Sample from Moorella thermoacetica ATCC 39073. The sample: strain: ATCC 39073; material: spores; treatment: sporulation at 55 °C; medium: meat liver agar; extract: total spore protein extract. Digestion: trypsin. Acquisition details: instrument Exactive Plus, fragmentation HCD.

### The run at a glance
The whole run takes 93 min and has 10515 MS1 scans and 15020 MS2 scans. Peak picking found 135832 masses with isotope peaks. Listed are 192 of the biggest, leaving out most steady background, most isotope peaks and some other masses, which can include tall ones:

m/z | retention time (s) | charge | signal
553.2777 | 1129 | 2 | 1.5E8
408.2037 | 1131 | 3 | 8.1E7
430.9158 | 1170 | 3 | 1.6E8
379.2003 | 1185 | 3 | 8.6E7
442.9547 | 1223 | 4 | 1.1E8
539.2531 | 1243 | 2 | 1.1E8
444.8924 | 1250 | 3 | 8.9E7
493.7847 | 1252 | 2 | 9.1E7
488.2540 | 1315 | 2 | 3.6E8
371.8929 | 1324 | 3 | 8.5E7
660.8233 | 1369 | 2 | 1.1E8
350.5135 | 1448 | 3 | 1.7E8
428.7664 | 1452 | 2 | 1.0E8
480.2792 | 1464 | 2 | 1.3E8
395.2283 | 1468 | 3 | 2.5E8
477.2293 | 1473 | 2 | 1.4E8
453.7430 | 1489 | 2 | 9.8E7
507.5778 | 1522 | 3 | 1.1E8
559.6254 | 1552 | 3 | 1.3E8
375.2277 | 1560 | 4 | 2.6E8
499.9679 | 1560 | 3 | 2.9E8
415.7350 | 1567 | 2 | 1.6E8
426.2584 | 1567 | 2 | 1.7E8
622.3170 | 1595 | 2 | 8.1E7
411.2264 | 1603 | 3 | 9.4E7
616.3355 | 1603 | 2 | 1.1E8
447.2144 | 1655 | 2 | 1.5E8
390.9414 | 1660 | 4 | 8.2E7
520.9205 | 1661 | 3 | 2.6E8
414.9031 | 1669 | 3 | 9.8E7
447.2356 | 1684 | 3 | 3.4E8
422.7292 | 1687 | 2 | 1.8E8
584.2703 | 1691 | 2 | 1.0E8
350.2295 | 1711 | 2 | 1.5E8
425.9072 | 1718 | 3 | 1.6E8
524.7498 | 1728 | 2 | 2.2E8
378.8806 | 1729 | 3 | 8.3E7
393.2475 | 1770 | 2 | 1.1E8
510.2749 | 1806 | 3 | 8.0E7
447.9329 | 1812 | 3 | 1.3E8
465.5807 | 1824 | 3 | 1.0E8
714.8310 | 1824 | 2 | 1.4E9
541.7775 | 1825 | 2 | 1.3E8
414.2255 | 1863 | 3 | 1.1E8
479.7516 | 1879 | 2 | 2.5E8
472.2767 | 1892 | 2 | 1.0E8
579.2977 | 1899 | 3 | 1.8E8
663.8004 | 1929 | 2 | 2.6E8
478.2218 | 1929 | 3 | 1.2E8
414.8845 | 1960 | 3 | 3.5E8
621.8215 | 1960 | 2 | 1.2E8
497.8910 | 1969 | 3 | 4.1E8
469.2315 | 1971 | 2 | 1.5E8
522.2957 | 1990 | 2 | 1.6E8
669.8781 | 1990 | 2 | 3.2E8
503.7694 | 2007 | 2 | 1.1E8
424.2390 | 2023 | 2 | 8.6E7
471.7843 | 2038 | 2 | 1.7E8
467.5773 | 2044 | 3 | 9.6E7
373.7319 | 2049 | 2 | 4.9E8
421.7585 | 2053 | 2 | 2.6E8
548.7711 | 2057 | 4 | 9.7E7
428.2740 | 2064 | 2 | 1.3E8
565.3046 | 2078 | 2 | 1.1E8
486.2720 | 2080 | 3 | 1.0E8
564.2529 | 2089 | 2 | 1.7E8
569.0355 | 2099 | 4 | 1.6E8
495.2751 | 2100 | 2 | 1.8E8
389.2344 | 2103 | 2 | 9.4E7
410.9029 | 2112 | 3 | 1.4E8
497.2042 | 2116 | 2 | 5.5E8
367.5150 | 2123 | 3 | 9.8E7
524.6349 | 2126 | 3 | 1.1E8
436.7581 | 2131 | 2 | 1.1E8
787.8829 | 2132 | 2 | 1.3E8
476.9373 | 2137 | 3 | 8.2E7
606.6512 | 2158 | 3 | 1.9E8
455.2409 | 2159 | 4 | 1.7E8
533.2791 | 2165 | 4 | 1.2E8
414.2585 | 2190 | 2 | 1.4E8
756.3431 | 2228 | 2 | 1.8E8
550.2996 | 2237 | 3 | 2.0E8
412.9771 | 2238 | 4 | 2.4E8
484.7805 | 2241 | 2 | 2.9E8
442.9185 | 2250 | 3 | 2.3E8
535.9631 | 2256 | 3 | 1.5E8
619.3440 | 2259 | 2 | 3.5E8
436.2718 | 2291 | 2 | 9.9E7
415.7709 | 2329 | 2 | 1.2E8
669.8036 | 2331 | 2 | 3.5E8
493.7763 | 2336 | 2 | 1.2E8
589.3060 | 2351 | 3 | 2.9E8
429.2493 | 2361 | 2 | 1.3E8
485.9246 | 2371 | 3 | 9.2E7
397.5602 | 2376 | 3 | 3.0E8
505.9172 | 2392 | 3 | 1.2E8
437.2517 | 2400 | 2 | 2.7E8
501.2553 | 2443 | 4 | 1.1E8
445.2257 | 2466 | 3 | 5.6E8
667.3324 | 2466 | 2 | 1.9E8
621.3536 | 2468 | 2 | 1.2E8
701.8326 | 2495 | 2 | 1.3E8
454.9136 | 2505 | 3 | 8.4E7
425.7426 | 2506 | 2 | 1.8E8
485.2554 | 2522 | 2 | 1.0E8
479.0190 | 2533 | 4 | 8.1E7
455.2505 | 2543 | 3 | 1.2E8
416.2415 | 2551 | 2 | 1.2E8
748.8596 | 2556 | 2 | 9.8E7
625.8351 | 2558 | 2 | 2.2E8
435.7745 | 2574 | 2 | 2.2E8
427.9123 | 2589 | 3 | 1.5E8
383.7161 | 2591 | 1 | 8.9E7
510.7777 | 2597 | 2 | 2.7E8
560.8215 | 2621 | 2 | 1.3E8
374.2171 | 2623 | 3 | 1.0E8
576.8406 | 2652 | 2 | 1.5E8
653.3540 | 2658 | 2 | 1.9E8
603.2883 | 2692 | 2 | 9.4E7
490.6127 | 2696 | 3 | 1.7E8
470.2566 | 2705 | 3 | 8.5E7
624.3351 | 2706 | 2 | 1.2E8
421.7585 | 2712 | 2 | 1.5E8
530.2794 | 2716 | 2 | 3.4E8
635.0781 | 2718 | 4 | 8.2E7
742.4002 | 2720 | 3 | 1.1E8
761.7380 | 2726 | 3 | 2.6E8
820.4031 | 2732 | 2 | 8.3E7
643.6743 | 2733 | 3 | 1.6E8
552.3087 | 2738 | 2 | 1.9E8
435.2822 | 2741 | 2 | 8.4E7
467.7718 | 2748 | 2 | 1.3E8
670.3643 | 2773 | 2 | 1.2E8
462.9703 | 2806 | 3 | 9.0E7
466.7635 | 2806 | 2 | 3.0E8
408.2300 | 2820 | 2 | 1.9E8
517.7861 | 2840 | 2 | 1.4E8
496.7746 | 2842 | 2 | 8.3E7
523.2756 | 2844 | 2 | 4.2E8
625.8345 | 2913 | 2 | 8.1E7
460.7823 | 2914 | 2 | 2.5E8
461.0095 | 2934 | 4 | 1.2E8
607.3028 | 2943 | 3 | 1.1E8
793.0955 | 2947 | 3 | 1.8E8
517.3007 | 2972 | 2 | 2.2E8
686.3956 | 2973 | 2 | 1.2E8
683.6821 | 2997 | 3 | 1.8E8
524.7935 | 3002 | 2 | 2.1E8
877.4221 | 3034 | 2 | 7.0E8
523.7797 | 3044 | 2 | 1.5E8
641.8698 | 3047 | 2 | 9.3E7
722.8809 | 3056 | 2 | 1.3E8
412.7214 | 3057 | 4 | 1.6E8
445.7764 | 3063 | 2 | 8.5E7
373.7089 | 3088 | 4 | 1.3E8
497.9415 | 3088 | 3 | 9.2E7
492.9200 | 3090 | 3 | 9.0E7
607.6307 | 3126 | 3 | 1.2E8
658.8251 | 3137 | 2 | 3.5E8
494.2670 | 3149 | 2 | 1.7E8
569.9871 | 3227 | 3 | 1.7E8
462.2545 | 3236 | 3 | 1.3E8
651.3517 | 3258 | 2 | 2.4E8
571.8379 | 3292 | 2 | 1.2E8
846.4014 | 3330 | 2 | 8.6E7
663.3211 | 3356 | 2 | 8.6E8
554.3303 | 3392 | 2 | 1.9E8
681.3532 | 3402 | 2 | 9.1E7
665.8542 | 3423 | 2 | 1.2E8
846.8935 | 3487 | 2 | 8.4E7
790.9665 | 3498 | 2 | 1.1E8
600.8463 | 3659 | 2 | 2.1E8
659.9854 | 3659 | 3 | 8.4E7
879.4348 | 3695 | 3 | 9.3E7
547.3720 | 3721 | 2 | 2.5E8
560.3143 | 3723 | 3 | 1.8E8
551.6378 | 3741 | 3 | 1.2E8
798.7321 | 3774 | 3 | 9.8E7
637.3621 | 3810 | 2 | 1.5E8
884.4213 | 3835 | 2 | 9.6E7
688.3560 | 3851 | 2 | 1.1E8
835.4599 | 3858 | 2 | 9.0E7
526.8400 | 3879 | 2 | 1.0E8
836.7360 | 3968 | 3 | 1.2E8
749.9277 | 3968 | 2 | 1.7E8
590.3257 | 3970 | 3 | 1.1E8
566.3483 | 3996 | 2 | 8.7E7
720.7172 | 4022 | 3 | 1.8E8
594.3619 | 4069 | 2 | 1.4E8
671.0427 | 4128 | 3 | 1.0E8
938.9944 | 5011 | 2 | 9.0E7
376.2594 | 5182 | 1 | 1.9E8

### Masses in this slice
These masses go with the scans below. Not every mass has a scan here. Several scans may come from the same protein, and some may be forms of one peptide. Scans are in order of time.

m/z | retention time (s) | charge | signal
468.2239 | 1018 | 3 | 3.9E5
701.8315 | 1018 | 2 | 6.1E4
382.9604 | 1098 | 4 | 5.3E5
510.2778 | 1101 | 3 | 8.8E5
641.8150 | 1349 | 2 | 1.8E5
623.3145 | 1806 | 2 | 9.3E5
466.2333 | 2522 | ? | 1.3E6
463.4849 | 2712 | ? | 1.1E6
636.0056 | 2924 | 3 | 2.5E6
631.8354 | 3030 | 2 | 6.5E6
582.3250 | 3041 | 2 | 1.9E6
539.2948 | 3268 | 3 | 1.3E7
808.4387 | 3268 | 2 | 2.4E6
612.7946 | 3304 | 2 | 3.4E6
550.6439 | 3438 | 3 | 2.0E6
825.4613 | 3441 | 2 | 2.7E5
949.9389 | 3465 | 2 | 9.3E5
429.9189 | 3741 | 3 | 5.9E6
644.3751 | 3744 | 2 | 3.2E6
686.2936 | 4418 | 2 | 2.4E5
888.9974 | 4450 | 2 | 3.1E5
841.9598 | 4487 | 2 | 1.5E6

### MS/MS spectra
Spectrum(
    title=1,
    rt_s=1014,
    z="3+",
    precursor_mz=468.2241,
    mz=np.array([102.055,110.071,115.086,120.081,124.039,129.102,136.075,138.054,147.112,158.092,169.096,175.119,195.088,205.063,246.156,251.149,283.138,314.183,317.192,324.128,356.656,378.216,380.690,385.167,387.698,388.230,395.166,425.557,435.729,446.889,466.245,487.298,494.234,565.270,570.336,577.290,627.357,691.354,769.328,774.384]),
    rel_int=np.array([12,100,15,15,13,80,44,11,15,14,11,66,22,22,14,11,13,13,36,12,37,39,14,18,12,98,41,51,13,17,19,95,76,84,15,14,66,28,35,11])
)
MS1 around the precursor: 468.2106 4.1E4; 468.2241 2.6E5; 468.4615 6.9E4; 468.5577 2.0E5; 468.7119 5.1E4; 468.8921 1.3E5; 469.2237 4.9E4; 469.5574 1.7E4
Assignments: 102.06 [imm E]; 110.07 [imm H]; 158.09 [y1-NH3]; 175.12 [y1]; 195.09 [b2]; 205.06 [int. M[Oxidation]G]; 246.16 [y2]; 283.14 [b6^2]; 317.19 [y3]; 324.13 [b3]; 356.66 [b7^2]; 385.17 [b8^2]; 388.23 [y4]; 395.17 [b4]; 446.89 [p-CH4SO^3]; 487.30 [y5]; 494.23 [b5]; 565.27 [b6]; 570.34 [y6-CH4SO]; 627.36 [y7-CH4SO]; 691.35 [y7]; 769.33 [b8]
ID: HGEAVAM[Oxidation]GM[Oxidation]VAAAR [almost certain]
Source protein: 3-dehydroquinate synthase (aroB, Q2RI75)

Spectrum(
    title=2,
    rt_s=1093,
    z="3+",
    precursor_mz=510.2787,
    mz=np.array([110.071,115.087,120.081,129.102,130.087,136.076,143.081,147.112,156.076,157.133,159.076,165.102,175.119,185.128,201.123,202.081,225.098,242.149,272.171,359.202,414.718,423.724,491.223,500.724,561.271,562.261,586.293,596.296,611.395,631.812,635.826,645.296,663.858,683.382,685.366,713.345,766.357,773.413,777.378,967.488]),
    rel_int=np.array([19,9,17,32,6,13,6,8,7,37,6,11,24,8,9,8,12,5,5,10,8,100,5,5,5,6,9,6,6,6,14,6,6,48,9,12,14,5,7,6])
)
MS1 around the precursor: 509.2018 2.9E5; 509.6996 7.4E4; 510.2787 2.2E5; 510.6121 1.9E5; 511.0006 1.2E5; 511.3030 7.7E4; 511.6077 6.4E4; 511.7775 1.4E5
Assignments: 115.09 [a2]; 143.08 [b2]; 175.12 [y1]; 242.15 [b3]; 359.20 [y6^2]; 414.72 [y7-H2O^2]; 423.72 [y7^2]; 586.29 [y10-NH3^2]; 635.83 [y11-NH3^2]; 683.38 [b7]; 685.37 [y12-NH3^2]
ID: AAVVARDERESGLR [highly likely]
Source protein: 3-dehydroquinate synthase (aroB, Q2RI75)

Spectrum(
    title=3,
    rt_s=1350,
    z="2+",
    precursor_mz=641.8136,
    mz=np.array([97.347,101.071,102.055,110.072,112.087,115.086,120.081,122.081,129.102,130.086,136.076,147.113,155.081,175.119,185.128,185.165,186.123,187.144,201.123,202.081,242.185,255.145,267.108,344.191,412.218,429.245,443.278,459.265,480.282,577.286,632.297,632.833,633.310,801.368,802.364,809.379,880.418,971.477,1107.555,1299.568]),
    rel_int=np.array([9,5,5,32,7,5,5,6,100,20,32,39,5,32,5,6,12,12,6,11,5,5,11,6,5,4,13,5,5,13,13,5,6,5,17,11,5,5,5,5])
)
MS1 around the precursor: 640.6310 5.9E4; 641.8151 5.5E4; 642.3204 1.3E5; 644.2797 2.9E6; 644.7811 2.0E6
Assignments: no assignments
ID: not identified

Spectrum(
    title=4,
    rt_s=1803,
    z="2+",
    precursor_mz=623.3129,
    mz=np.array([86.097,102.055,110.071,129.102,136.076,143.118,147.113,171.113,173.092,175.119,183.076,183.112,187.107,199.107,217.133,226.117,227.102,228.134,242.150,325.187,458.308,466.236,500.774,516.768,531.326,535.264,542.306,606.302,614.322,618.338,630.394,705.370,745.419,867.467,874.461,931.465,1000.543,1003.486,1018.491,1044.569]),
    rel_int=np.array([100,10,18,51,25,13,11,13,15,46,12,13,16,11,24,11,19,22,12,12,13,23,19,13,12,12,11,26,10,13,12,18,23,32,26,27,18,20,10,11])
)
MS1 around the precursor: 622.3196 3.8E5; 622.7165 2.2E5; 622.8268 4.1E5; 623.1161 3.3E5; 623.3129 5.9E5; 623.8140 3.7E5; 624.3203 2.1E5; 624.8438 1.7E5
Assignments: 102.06 [imm E]; 175.12 [y1]; 228.13 [b3]; 242.15 [int. VAA]; 466.24 [y9^2]; 535.26 [y5]; 542.31 [y6-CH4SO]; 606.30 [y6]; 705.37 [y7]; 867.47 [y9-CH4SO]; 931.47 [y9]; 1018.49 [y10]
ID: GAVSPEVAAAM[Oxidation]AR [highly likely]
Source protein: Putative competence-damage inducible protein (cinA, Q2RKI6)

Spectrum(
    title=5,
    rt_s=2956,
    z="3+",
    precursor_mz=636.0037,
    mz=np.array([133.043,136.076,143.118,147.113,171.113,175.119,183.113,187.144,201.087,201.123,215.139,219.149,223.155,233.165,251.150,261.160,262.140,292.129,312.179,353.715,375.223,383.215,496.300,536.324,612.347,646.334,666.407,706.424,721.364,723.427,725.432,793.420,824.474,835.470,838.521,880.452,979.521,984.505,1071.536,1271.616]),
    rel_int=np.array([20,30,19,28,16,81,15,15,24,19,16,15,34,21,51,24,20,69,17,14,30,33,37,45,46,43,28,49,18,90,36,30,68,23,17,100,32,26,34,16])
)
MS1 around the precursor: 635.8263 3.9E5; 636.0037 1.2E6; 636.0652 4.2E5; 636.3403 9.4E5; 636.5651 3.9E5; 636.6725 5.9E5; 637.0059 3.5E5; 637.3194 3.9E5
Assignments: 133.04 [imm C(cam)]; 143.12 [int. AV-CO]; 171.11 [int. AV]; 175.12 [y1]; 187.14 [int. LT-CO]; 201.09 [int. AE]; 215.14 [int. LT]; 223.16 [a2]; 251.15 [b2]; 312.18 [y2]; 353.72 [b7^2]; 383.22 [y3]; 496.30 [y4]; 536.32 [b5]; 666.41 [y6]; 706.42 [b7]; 721.36 [y14^2]; 723.43 [y7]; 824.47 [y8]; 835.47 [b8]; 984.51 [y9]; 1071.54 [y10]; 1271.62 [y12]
ID: HLTLAVAESC[Carbamidomethyl]TGGLLAHR [almost certain]
Source protein: Putative competence-damage inducible protein (cinA, Q2RKI6)

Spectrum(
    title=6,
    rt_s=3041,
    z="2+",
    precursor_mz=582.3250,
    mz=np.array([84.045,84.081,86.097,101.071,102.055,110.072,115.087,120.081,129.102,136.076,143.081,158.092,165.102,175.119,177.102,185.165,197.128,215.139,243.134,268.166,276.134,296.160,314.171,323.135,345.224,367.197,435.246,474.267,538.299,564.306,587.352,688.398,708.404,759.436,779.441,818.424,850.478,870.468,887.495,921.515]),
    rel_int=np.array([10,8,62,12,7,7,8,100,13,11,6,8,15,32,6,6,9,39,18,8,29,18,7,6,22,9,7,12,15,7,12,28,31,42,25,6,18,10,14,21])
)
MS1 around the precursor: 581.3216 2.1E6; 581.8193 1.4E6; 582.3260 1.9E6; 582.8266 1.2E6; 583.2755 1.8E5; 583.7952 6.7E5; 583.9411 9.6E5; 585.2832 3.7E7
Assignments: 84.05 [imm E-H2O]; 86.10 [imm L/I]; 102.06 [a1]; 115.09 [int. AA-CO]; 136.08 [imm Y]; 143.08 [int. AA]; 158.09 [y1-NH3]; 175.12 [y1]; 215.14 [a2]; 243.13 [b2]; 296.16 [b3-H2O]; 314.17 [b3]; 367.20 [b4-H2O]; 538.30 [y4]; 708.40 [y6]; 779.44 [y7]; 850.48 [y8]; 921.52 [y9]
ID: ELAAAGISLYR [almost certain]
Source protein: Putative competence-damage inducible protein (cinA, Q2RKI6)

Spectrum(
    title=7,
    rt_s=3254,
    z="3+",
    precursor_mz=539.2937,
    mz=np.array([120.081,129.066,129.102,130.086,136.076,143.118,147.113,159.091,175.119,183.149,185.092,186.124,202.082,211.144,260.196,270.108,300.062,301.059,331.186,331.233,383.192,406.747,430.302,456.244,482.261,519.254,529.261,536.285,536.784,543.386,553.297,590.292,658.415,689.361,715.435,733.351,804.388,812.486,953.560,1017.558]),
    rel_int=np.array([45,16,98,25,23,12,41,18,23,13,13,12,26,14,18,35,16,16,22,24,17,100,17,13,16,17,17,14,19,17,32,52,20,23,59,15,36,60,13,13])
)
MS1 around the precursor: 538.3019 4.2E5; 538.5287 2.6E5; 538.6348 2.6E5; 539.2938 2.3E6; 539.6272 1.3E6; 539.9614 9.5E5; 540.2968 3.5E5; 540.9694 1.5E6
Assignments: 120.08 [imm F]; 129.07 [b2]; 129.10 [y1-H2O]; 130.09 [y1-NH3]; 147.11 [y1]; 260.20 [y2]; 270.11 [int. DPG]; 331.23 [y3]; 383.19 [int. AVDP]; 406.75 [y8^2]; 430.30 [y4]; 482.26 [int. PGDLV]; 519.25 [b5]; 543.39 [y5]; 553.30 [int. PGDLVA]; 590.29 [b6]; 658.42 [y6]; 689.36 [b7]; 715.44 [y7]; 804.39 [b8]; 812.49 [y8]
ID: AGFKDAVDPGDLVAIK [almost certain]
Source protein: 4Fe-4S ferredoxin, iron-sulfur binding protein (Moth_1109, Q2RJG6)

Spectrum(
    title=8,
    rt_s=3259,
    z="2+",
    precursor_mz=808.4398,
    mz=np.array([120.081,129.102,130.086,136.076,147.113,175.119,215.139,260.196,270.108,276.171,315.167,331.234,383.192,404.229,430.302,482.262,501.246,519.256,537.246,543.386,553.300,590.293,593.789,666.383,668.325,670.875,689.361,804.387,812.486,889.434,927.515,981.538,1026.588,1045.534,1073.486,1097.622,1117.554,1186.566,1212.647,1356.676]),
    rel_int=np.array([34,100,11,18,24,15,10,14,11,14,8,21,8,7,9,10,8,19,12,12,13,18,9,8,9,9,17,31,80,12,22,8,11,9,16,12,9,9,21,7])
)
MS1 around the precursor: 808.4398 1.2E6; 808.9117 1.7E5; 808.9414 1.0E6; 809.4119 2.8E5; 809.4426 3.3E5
Same neutral mass as scan 7, at another charge and at about the same time. Shared peaks include that scan's b7, b8, y1, y2, y3, y4, y5 and y8.
Assignments: 120.08 [imm F]; 129.10 [y1-H2O]; 130.09 [y1-NH3]; 147.11 [y1]; 260.20 [y2]; 270.11 [int. DPG]; 276.17 [int. FK]; 315.17 [int. KDA]; 331.23 [y3]; 383.19 [int. AVDP]; 404.23 [b4]; 430.30 [y4]; 482.26 [int. PGDLV]; 501.25 [b5-H2O]; 519.26 [b5]; 537.25 [b11^2]; 543.39 [y5]; 553.30 [int. PGDLVA]; 590.29 [b6]; 593.79 [b12^2]; 670.88 [y13^2]; 689.36 [b7]; 804.39 [b8]; 812.49 [y8]; 927.52 [y9]; 1026.59 [y10]; 1073.49 [b11]; 1097.62 [y11]; 1186.57 [b12]; 1212.65 [y12]; 1356.68 [b14]
ID: AGFKDAVDPGDLVAIK [almost certain]
Source protein: 4Fe-4S ferredoxin, iron-sulfur binding protein (Moth_1109, Q2RJG6)

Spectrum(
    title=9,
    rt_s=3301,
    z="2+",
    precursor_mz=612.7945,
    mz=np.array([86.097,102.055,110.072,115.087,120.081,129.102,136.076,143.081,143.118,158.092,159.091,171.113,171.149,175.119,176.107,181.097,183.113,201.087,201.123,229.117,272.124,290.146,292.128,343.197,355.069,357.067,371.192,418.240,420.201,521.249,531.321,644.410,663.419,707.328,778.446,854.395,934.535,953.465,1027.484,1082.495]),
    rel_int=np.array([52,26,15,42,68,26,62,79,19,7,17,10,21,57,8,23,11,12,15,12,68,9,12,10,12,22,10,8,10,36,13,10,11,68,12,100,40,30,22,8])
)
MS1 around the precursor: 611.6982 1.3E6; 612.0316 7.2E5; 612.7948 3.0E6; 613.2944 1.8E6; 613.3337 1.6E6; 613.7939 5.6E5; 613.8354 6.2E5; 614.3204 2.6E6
Assignments: 102.06 [imm E]; 115.09 [a2]; 120.08 [imm F]; 143.08 [b2]; 158.09 [y1-NH3]; 159.09 [imm W]; 175.12 [y1]; 201.09 [int. AE]; 201.12 [int. EV-CO]; 229.12 [int. EV]; 272.12 [b3]; 343.20 [a4]; 371.19 [b4]; 420.20 [y3]; 521.25 [y4]; 707.33 [y5]; 854.40 [y6]; 953.47 [y7]
ID: AAEVFWTNMR [almost certain]
Source protein: 4Fe-4S ferredoxin, iron-sulfur binding protein (Moth_1109, Q2RJG6)

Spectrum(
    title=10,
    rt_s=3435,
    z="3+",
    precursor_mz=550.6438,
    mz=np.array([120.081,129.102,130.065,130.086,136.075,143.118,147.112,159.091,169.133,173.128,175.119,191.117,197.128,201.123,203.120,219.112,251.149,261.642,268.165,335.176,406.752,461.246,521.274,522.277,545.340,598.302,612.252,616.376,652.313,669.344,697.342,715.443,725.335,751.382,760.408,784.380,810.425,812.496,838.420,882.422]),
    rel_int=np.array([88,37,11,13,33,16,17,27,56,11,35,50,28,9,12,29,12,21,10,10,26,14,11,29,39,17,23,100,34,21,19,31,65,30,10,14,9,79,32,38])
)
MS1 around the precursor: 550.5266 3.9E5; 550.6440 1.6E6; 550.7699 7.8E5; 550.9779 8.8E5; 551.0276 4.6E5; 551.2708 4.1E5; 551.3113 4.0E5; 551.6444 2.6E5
Assignments: 175.12 [y1]; 251.15 [b2]; 268.17 [int. PVA]; 406.75 [y8^2]; 545.34 [y5]; 612.25 [b6]; 616.38 [y6]; 697.34 [a7]; 715.44 [y7]; 725.34 [b7]; 760.41 [y15-NH3^2]; 810.43 [a8]; 812.50 [y8]; 838.42 [b8]
ID: IHC[Carbamidomethyl]GSGLLPVAGSILR [almost certain]
Source protein: 3-dehydroquinate synthase (aroB, Q2RI75)

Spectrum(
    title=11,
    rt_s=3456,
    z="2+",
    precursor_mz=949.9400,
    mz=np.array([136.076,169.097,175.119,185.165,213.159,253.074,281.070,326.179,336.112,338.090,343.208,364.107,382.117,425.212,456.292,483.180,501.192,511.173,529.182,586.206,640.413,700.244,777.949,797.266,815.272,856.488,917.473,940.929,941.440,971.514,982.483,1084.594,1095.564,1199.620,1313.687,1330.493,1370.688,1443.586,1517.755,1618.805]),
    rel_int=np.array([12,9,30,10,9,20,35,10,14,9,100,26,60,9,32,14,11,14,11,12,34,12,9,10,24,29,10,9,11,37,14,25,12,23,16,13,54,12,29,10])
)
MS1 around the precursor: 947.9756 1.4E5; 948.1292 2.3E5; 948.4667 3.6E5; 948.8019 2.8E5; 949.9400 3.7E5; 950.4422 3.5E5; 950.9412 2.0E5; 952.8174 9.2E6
Assignments: no assignments
ID: no confident match

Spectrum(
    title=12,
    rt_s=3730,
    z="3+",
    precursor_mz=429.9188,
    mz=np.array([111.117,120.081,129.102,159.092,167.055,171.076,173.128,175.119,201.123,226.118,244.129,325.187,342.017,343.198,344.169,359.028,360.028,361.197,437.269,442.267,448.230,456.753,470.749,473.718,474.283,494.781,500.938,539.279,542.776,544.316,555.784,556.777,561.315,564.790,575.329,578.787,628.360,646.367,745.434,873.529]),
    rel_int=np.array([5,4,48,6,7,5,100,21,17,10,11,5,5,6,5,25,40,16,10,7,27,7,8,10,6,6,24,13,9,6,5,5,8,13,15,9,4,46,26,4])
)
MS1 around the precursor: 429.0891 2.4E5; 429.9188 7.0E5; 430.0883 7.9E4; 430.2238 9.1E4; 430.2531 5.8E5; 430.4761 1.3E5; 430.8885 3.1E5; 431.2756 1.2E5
Assignments: 159.09 [imm W]; 173.13 [a2]; 175.12 [y1]; 201.12 [b2]; 244.13 [int. DK]; 343.20 [int. VDK]; 344.17 [y2-NH3]; 361.20 [y2]; 437.27 [y7^2]; 442.27 [int. VDKV]; 474.28 [y3]; 494.78 [y8^2]; 544.32 [y9^2]; 575.33 [y4]; 628.36 [y5-H2O]; 646.37 [y5]; 745.43 [y6]; 873.53 [y7]
ID: SLVDKVATLWR [almost certain]
Source protein: 4Fe-4S ferredoxin, iron-sulfur binding protein (Moth_1109, Q2RJG6)

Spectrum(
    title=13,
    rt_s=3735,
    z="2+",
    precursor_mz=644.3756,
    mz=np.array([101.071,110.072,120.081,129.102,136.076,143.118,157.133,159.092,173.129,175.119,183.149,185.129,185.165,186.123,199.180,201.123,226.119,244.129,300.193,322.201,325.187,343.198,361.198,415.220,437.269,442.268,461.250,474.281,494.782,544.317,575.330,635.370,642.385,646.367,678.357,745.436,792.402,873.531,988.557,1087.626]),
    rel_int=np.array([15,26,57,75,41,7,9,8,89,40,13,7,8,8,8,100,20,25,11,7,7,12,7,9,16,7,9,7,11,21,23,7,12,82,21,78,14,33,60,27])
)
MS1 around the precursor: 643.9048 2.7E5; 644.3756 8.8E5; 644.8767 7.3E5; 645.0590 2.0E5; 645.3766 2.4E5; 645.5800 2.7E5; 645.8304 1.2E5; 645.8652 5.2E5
The same neutral mass as scan 12, in a different charge state and at about the same time. Recurring here: scan 12's y3, y4, y5, y6, y7, y7^2, y8^2 and y9^2.
Assignments: 159.09 [imm W]; 173.13 [a2]; 175.12 [y1]; 201.12 [b2]; 244.13 [int. DK]; 300.19 [b3]; 343.20 [int. VDK]; 361.20 [y2]; 415.22 [b4]; 437.27 [y7^2]; 442.27 [int. VDKV]; 474.28 [y3]; 494.78 [y8^2]; 544.32 [y9^2]; 575.33 [y4]; 635.37 [p-H2O^2]; 642.39 [b6]; 646.37 [y5]; 745.44 [y6]; 873.53 [y7]; 988.56 [y8]; 1087.63 [y9]
ID: SLVDKVATLWR [almost certain]
Source protein: 4Fe-4S ferredoxin, iron-sulfur binding protein (Moth_1109, Q2RJG6)

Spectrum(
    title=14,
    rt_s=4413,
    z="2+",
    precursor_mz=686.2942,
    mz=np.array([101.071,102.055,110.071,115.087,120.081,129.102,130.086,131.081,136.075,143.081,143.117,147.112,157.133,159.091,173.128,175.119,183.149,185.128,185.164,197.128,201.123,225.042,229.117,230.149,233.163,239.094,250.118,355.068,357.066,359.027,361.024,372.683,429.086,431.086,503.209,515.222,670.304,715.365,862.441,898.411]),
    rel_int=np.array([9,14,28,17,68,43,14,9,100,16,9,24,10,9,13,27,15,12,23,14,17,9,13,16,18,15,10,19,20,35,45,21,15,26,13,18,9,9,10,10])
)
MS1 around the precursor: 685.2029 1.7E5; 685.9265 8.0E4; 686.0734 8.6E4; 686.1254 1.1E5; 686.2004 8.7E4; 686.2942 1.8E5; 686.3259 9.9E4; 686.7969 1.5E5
Assignments: no assignments
ID: none found

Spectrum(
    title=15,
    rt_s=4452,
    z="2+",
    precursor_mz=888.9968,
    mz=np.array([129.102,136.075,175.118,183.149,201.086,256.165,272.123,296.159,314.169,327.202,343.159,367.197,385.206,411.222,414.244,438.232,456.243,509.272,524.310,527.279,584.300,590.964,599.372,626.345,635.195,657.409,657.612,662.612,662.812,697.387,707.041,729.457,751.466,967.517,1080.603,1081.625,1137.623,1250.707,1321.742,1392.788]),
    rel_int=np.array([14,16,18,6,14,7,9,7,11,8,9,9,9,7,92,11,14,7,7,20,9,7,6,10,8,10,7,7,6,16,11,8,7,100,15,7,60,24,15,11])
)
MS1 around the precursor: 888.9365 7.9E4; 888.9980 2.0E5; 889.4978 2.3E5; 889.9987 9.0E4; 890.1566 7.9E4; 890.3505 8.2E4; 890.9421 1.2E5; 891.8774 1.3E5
Assignments: 175.12 [y1]; 201.09 [b2]; 256.17 [int. ALA]; 296.16 [b3-H2O]; 314.17 [b3]; 327.20 [int. ALAA]; 367.20 [b4-H2O]; 385.21 [b4]; 414.24 [y4]; 438.23 [b5-H2O]; 456.24 [b5]; 509.27 [b6-H2O]; 527.28 [b6]; 697.39 [b8]; 967.52 [y9]; 1080.60 [y10]; 1137.62 [y11]; 1250.71 [y12]; 1321.74 [y13]; 1392.79 [y14]
ID: EALAAALGLPLVEDPAAR [almost certain]
Source protein: Putative competence-damage inducible protein (cinA, Q2RKI6)

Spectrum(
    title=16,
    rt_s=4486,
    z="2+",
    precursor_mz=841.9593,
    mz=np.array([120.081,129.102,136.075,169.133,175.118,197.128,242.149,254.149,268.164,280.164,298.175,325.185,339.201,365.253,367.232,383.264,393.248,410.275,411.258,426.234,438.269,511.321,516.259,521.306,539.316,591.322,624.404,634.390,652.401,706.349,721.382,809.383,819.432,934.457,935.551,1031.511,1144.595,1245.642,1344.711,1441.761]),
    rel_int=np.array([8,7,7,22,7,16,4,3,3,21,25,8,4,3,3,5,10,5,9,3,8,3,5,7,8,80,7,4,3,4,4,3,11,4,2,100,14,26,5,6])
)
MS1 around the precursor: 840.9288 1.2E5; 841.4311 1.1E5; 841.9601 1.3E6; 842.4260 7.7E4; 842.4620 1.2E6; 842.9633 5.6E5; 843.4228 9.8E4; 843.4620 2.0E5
Assignments: 120.08 [imm F]; 169.13 [int. PV-CO]; 175.12 [y1]; 197.13 [int. PV]; 242.15 [b3]; 268.16 [int. GLP]; 280.16 [int. PVT-H2O]; 298.18 [int. PVT]; 339.20 [b4]; 367.23 [int. GLPV]; 410.28 [a5]; 411.26 [int. LPVT]; 438.27 [b5]; 511.32 [a6]; 516.26 [y9^2]; 521.31 [b6-H2O]; 539.32 [b6]; 591.32 [y5]; 624.40 [a7]; 634.39 [b7-H2O]; 652.40 [b7]; 706.35 [y6]; 721.38 [y13^2]; 819.43 [y7]; 934.46 [y8]; 1031.51 [y9]; 1144.60 [y10]; 1245.64 [y11]; 1344.71 [y12]; 1441.76 [y13]
ID: AGLPVTLPDLDPATFR [almost certain]
Source protein: 3-dehydroquinate synthase (aroB, Q2RI75)

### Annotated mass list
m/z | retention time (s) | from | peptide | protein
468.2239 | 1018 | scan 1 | HGEAVAM[Oxidation]GM[Oxidation]VAAAR | aroB
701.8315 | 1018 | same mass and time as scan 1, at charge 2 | HGEAVAM[Oxidation]GM[Oxidation]VAAAR | aroB
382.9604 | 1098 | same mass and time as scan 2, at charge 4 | AAVVARDERESGLR | aroB
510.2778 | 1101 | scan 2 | AAVVARDERESGLR | aroB
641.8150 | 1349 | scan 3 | not assigned | -
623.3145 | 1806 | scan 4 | GAVSPEVAAAM[Oxidation]AR | cinA
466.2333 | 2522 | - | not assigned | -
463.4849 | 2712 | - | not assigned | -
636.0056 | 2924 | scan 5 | HLTLAVAESC[Carbamidomethyl]TGGLLAHR | cinA
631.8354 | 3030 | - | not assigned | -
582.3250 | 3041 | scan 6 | ELAAAGISLYR | cinA
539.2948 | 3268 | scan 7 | AGFKDAVDPGDLVAIK | 4Fe-4S ferredoxin, iron-sulfur binding protein (Q2RJG6)
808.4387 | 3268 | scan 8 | AGFKDAVDPGDLVAIK | 4Fe-4S ferredoxin, iron-sulfur binding protein (Q2RJG6)
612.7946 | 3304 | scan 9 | AAEVFWTNMR | 4Fe-4S ferredoxin, iron-sulfur binding protein (Q2RJG6)
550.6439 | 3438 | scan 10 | IHC[Carbamidomethyl]GSGLLPVAGSILR | aroB
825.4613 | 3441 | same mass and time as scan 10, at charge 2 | IHC[Carbamidomethyl]GSGLLPVAGSILR | aroB
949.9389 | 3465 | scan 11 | not assigned | -
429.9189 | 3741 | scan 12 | SLVDKVATLWR | 4Fe-4S ferredoxin, iron-sulfur binding protein (Q2RJG6)
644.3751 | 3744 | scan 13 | SLVDKVATLWR | 4Fe-4S ferredoxin, iron-sulfur binding protein (Q2RJG6)
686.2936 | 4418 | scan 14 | not assigned | -
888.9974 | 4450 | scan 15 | EALAAALGLPLVEDPAAR | cinA
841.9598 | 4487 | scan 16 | AGLPVTLPDLDPATFR | aroB

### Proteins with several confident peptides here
- Scans 1, 2, 10 and 16: 4 peptides of 3-dehydroquinate synthase (aroB, Q2RI75). These scans cover residues 16-31, 229-242, 266-279 and 302-317 of its 364 residues.
- Scans 4, 5, 6 and 15: 4 peptides of Putative competence-damage inducible protein (cinA, Q2RKI6). These scans cover residues 28-38, 79-96, 270-287 and 325-337 of its 414 residues.
- Scans 7, 8, 9, 12 and 13: 3 peptides of 4Fe-4S ferredoxin, iron-sulfur binding protein (Moth_1109, Q2RJG6). These scans cover residues 2-11, 17-27 and 29-44 of its 365 residues.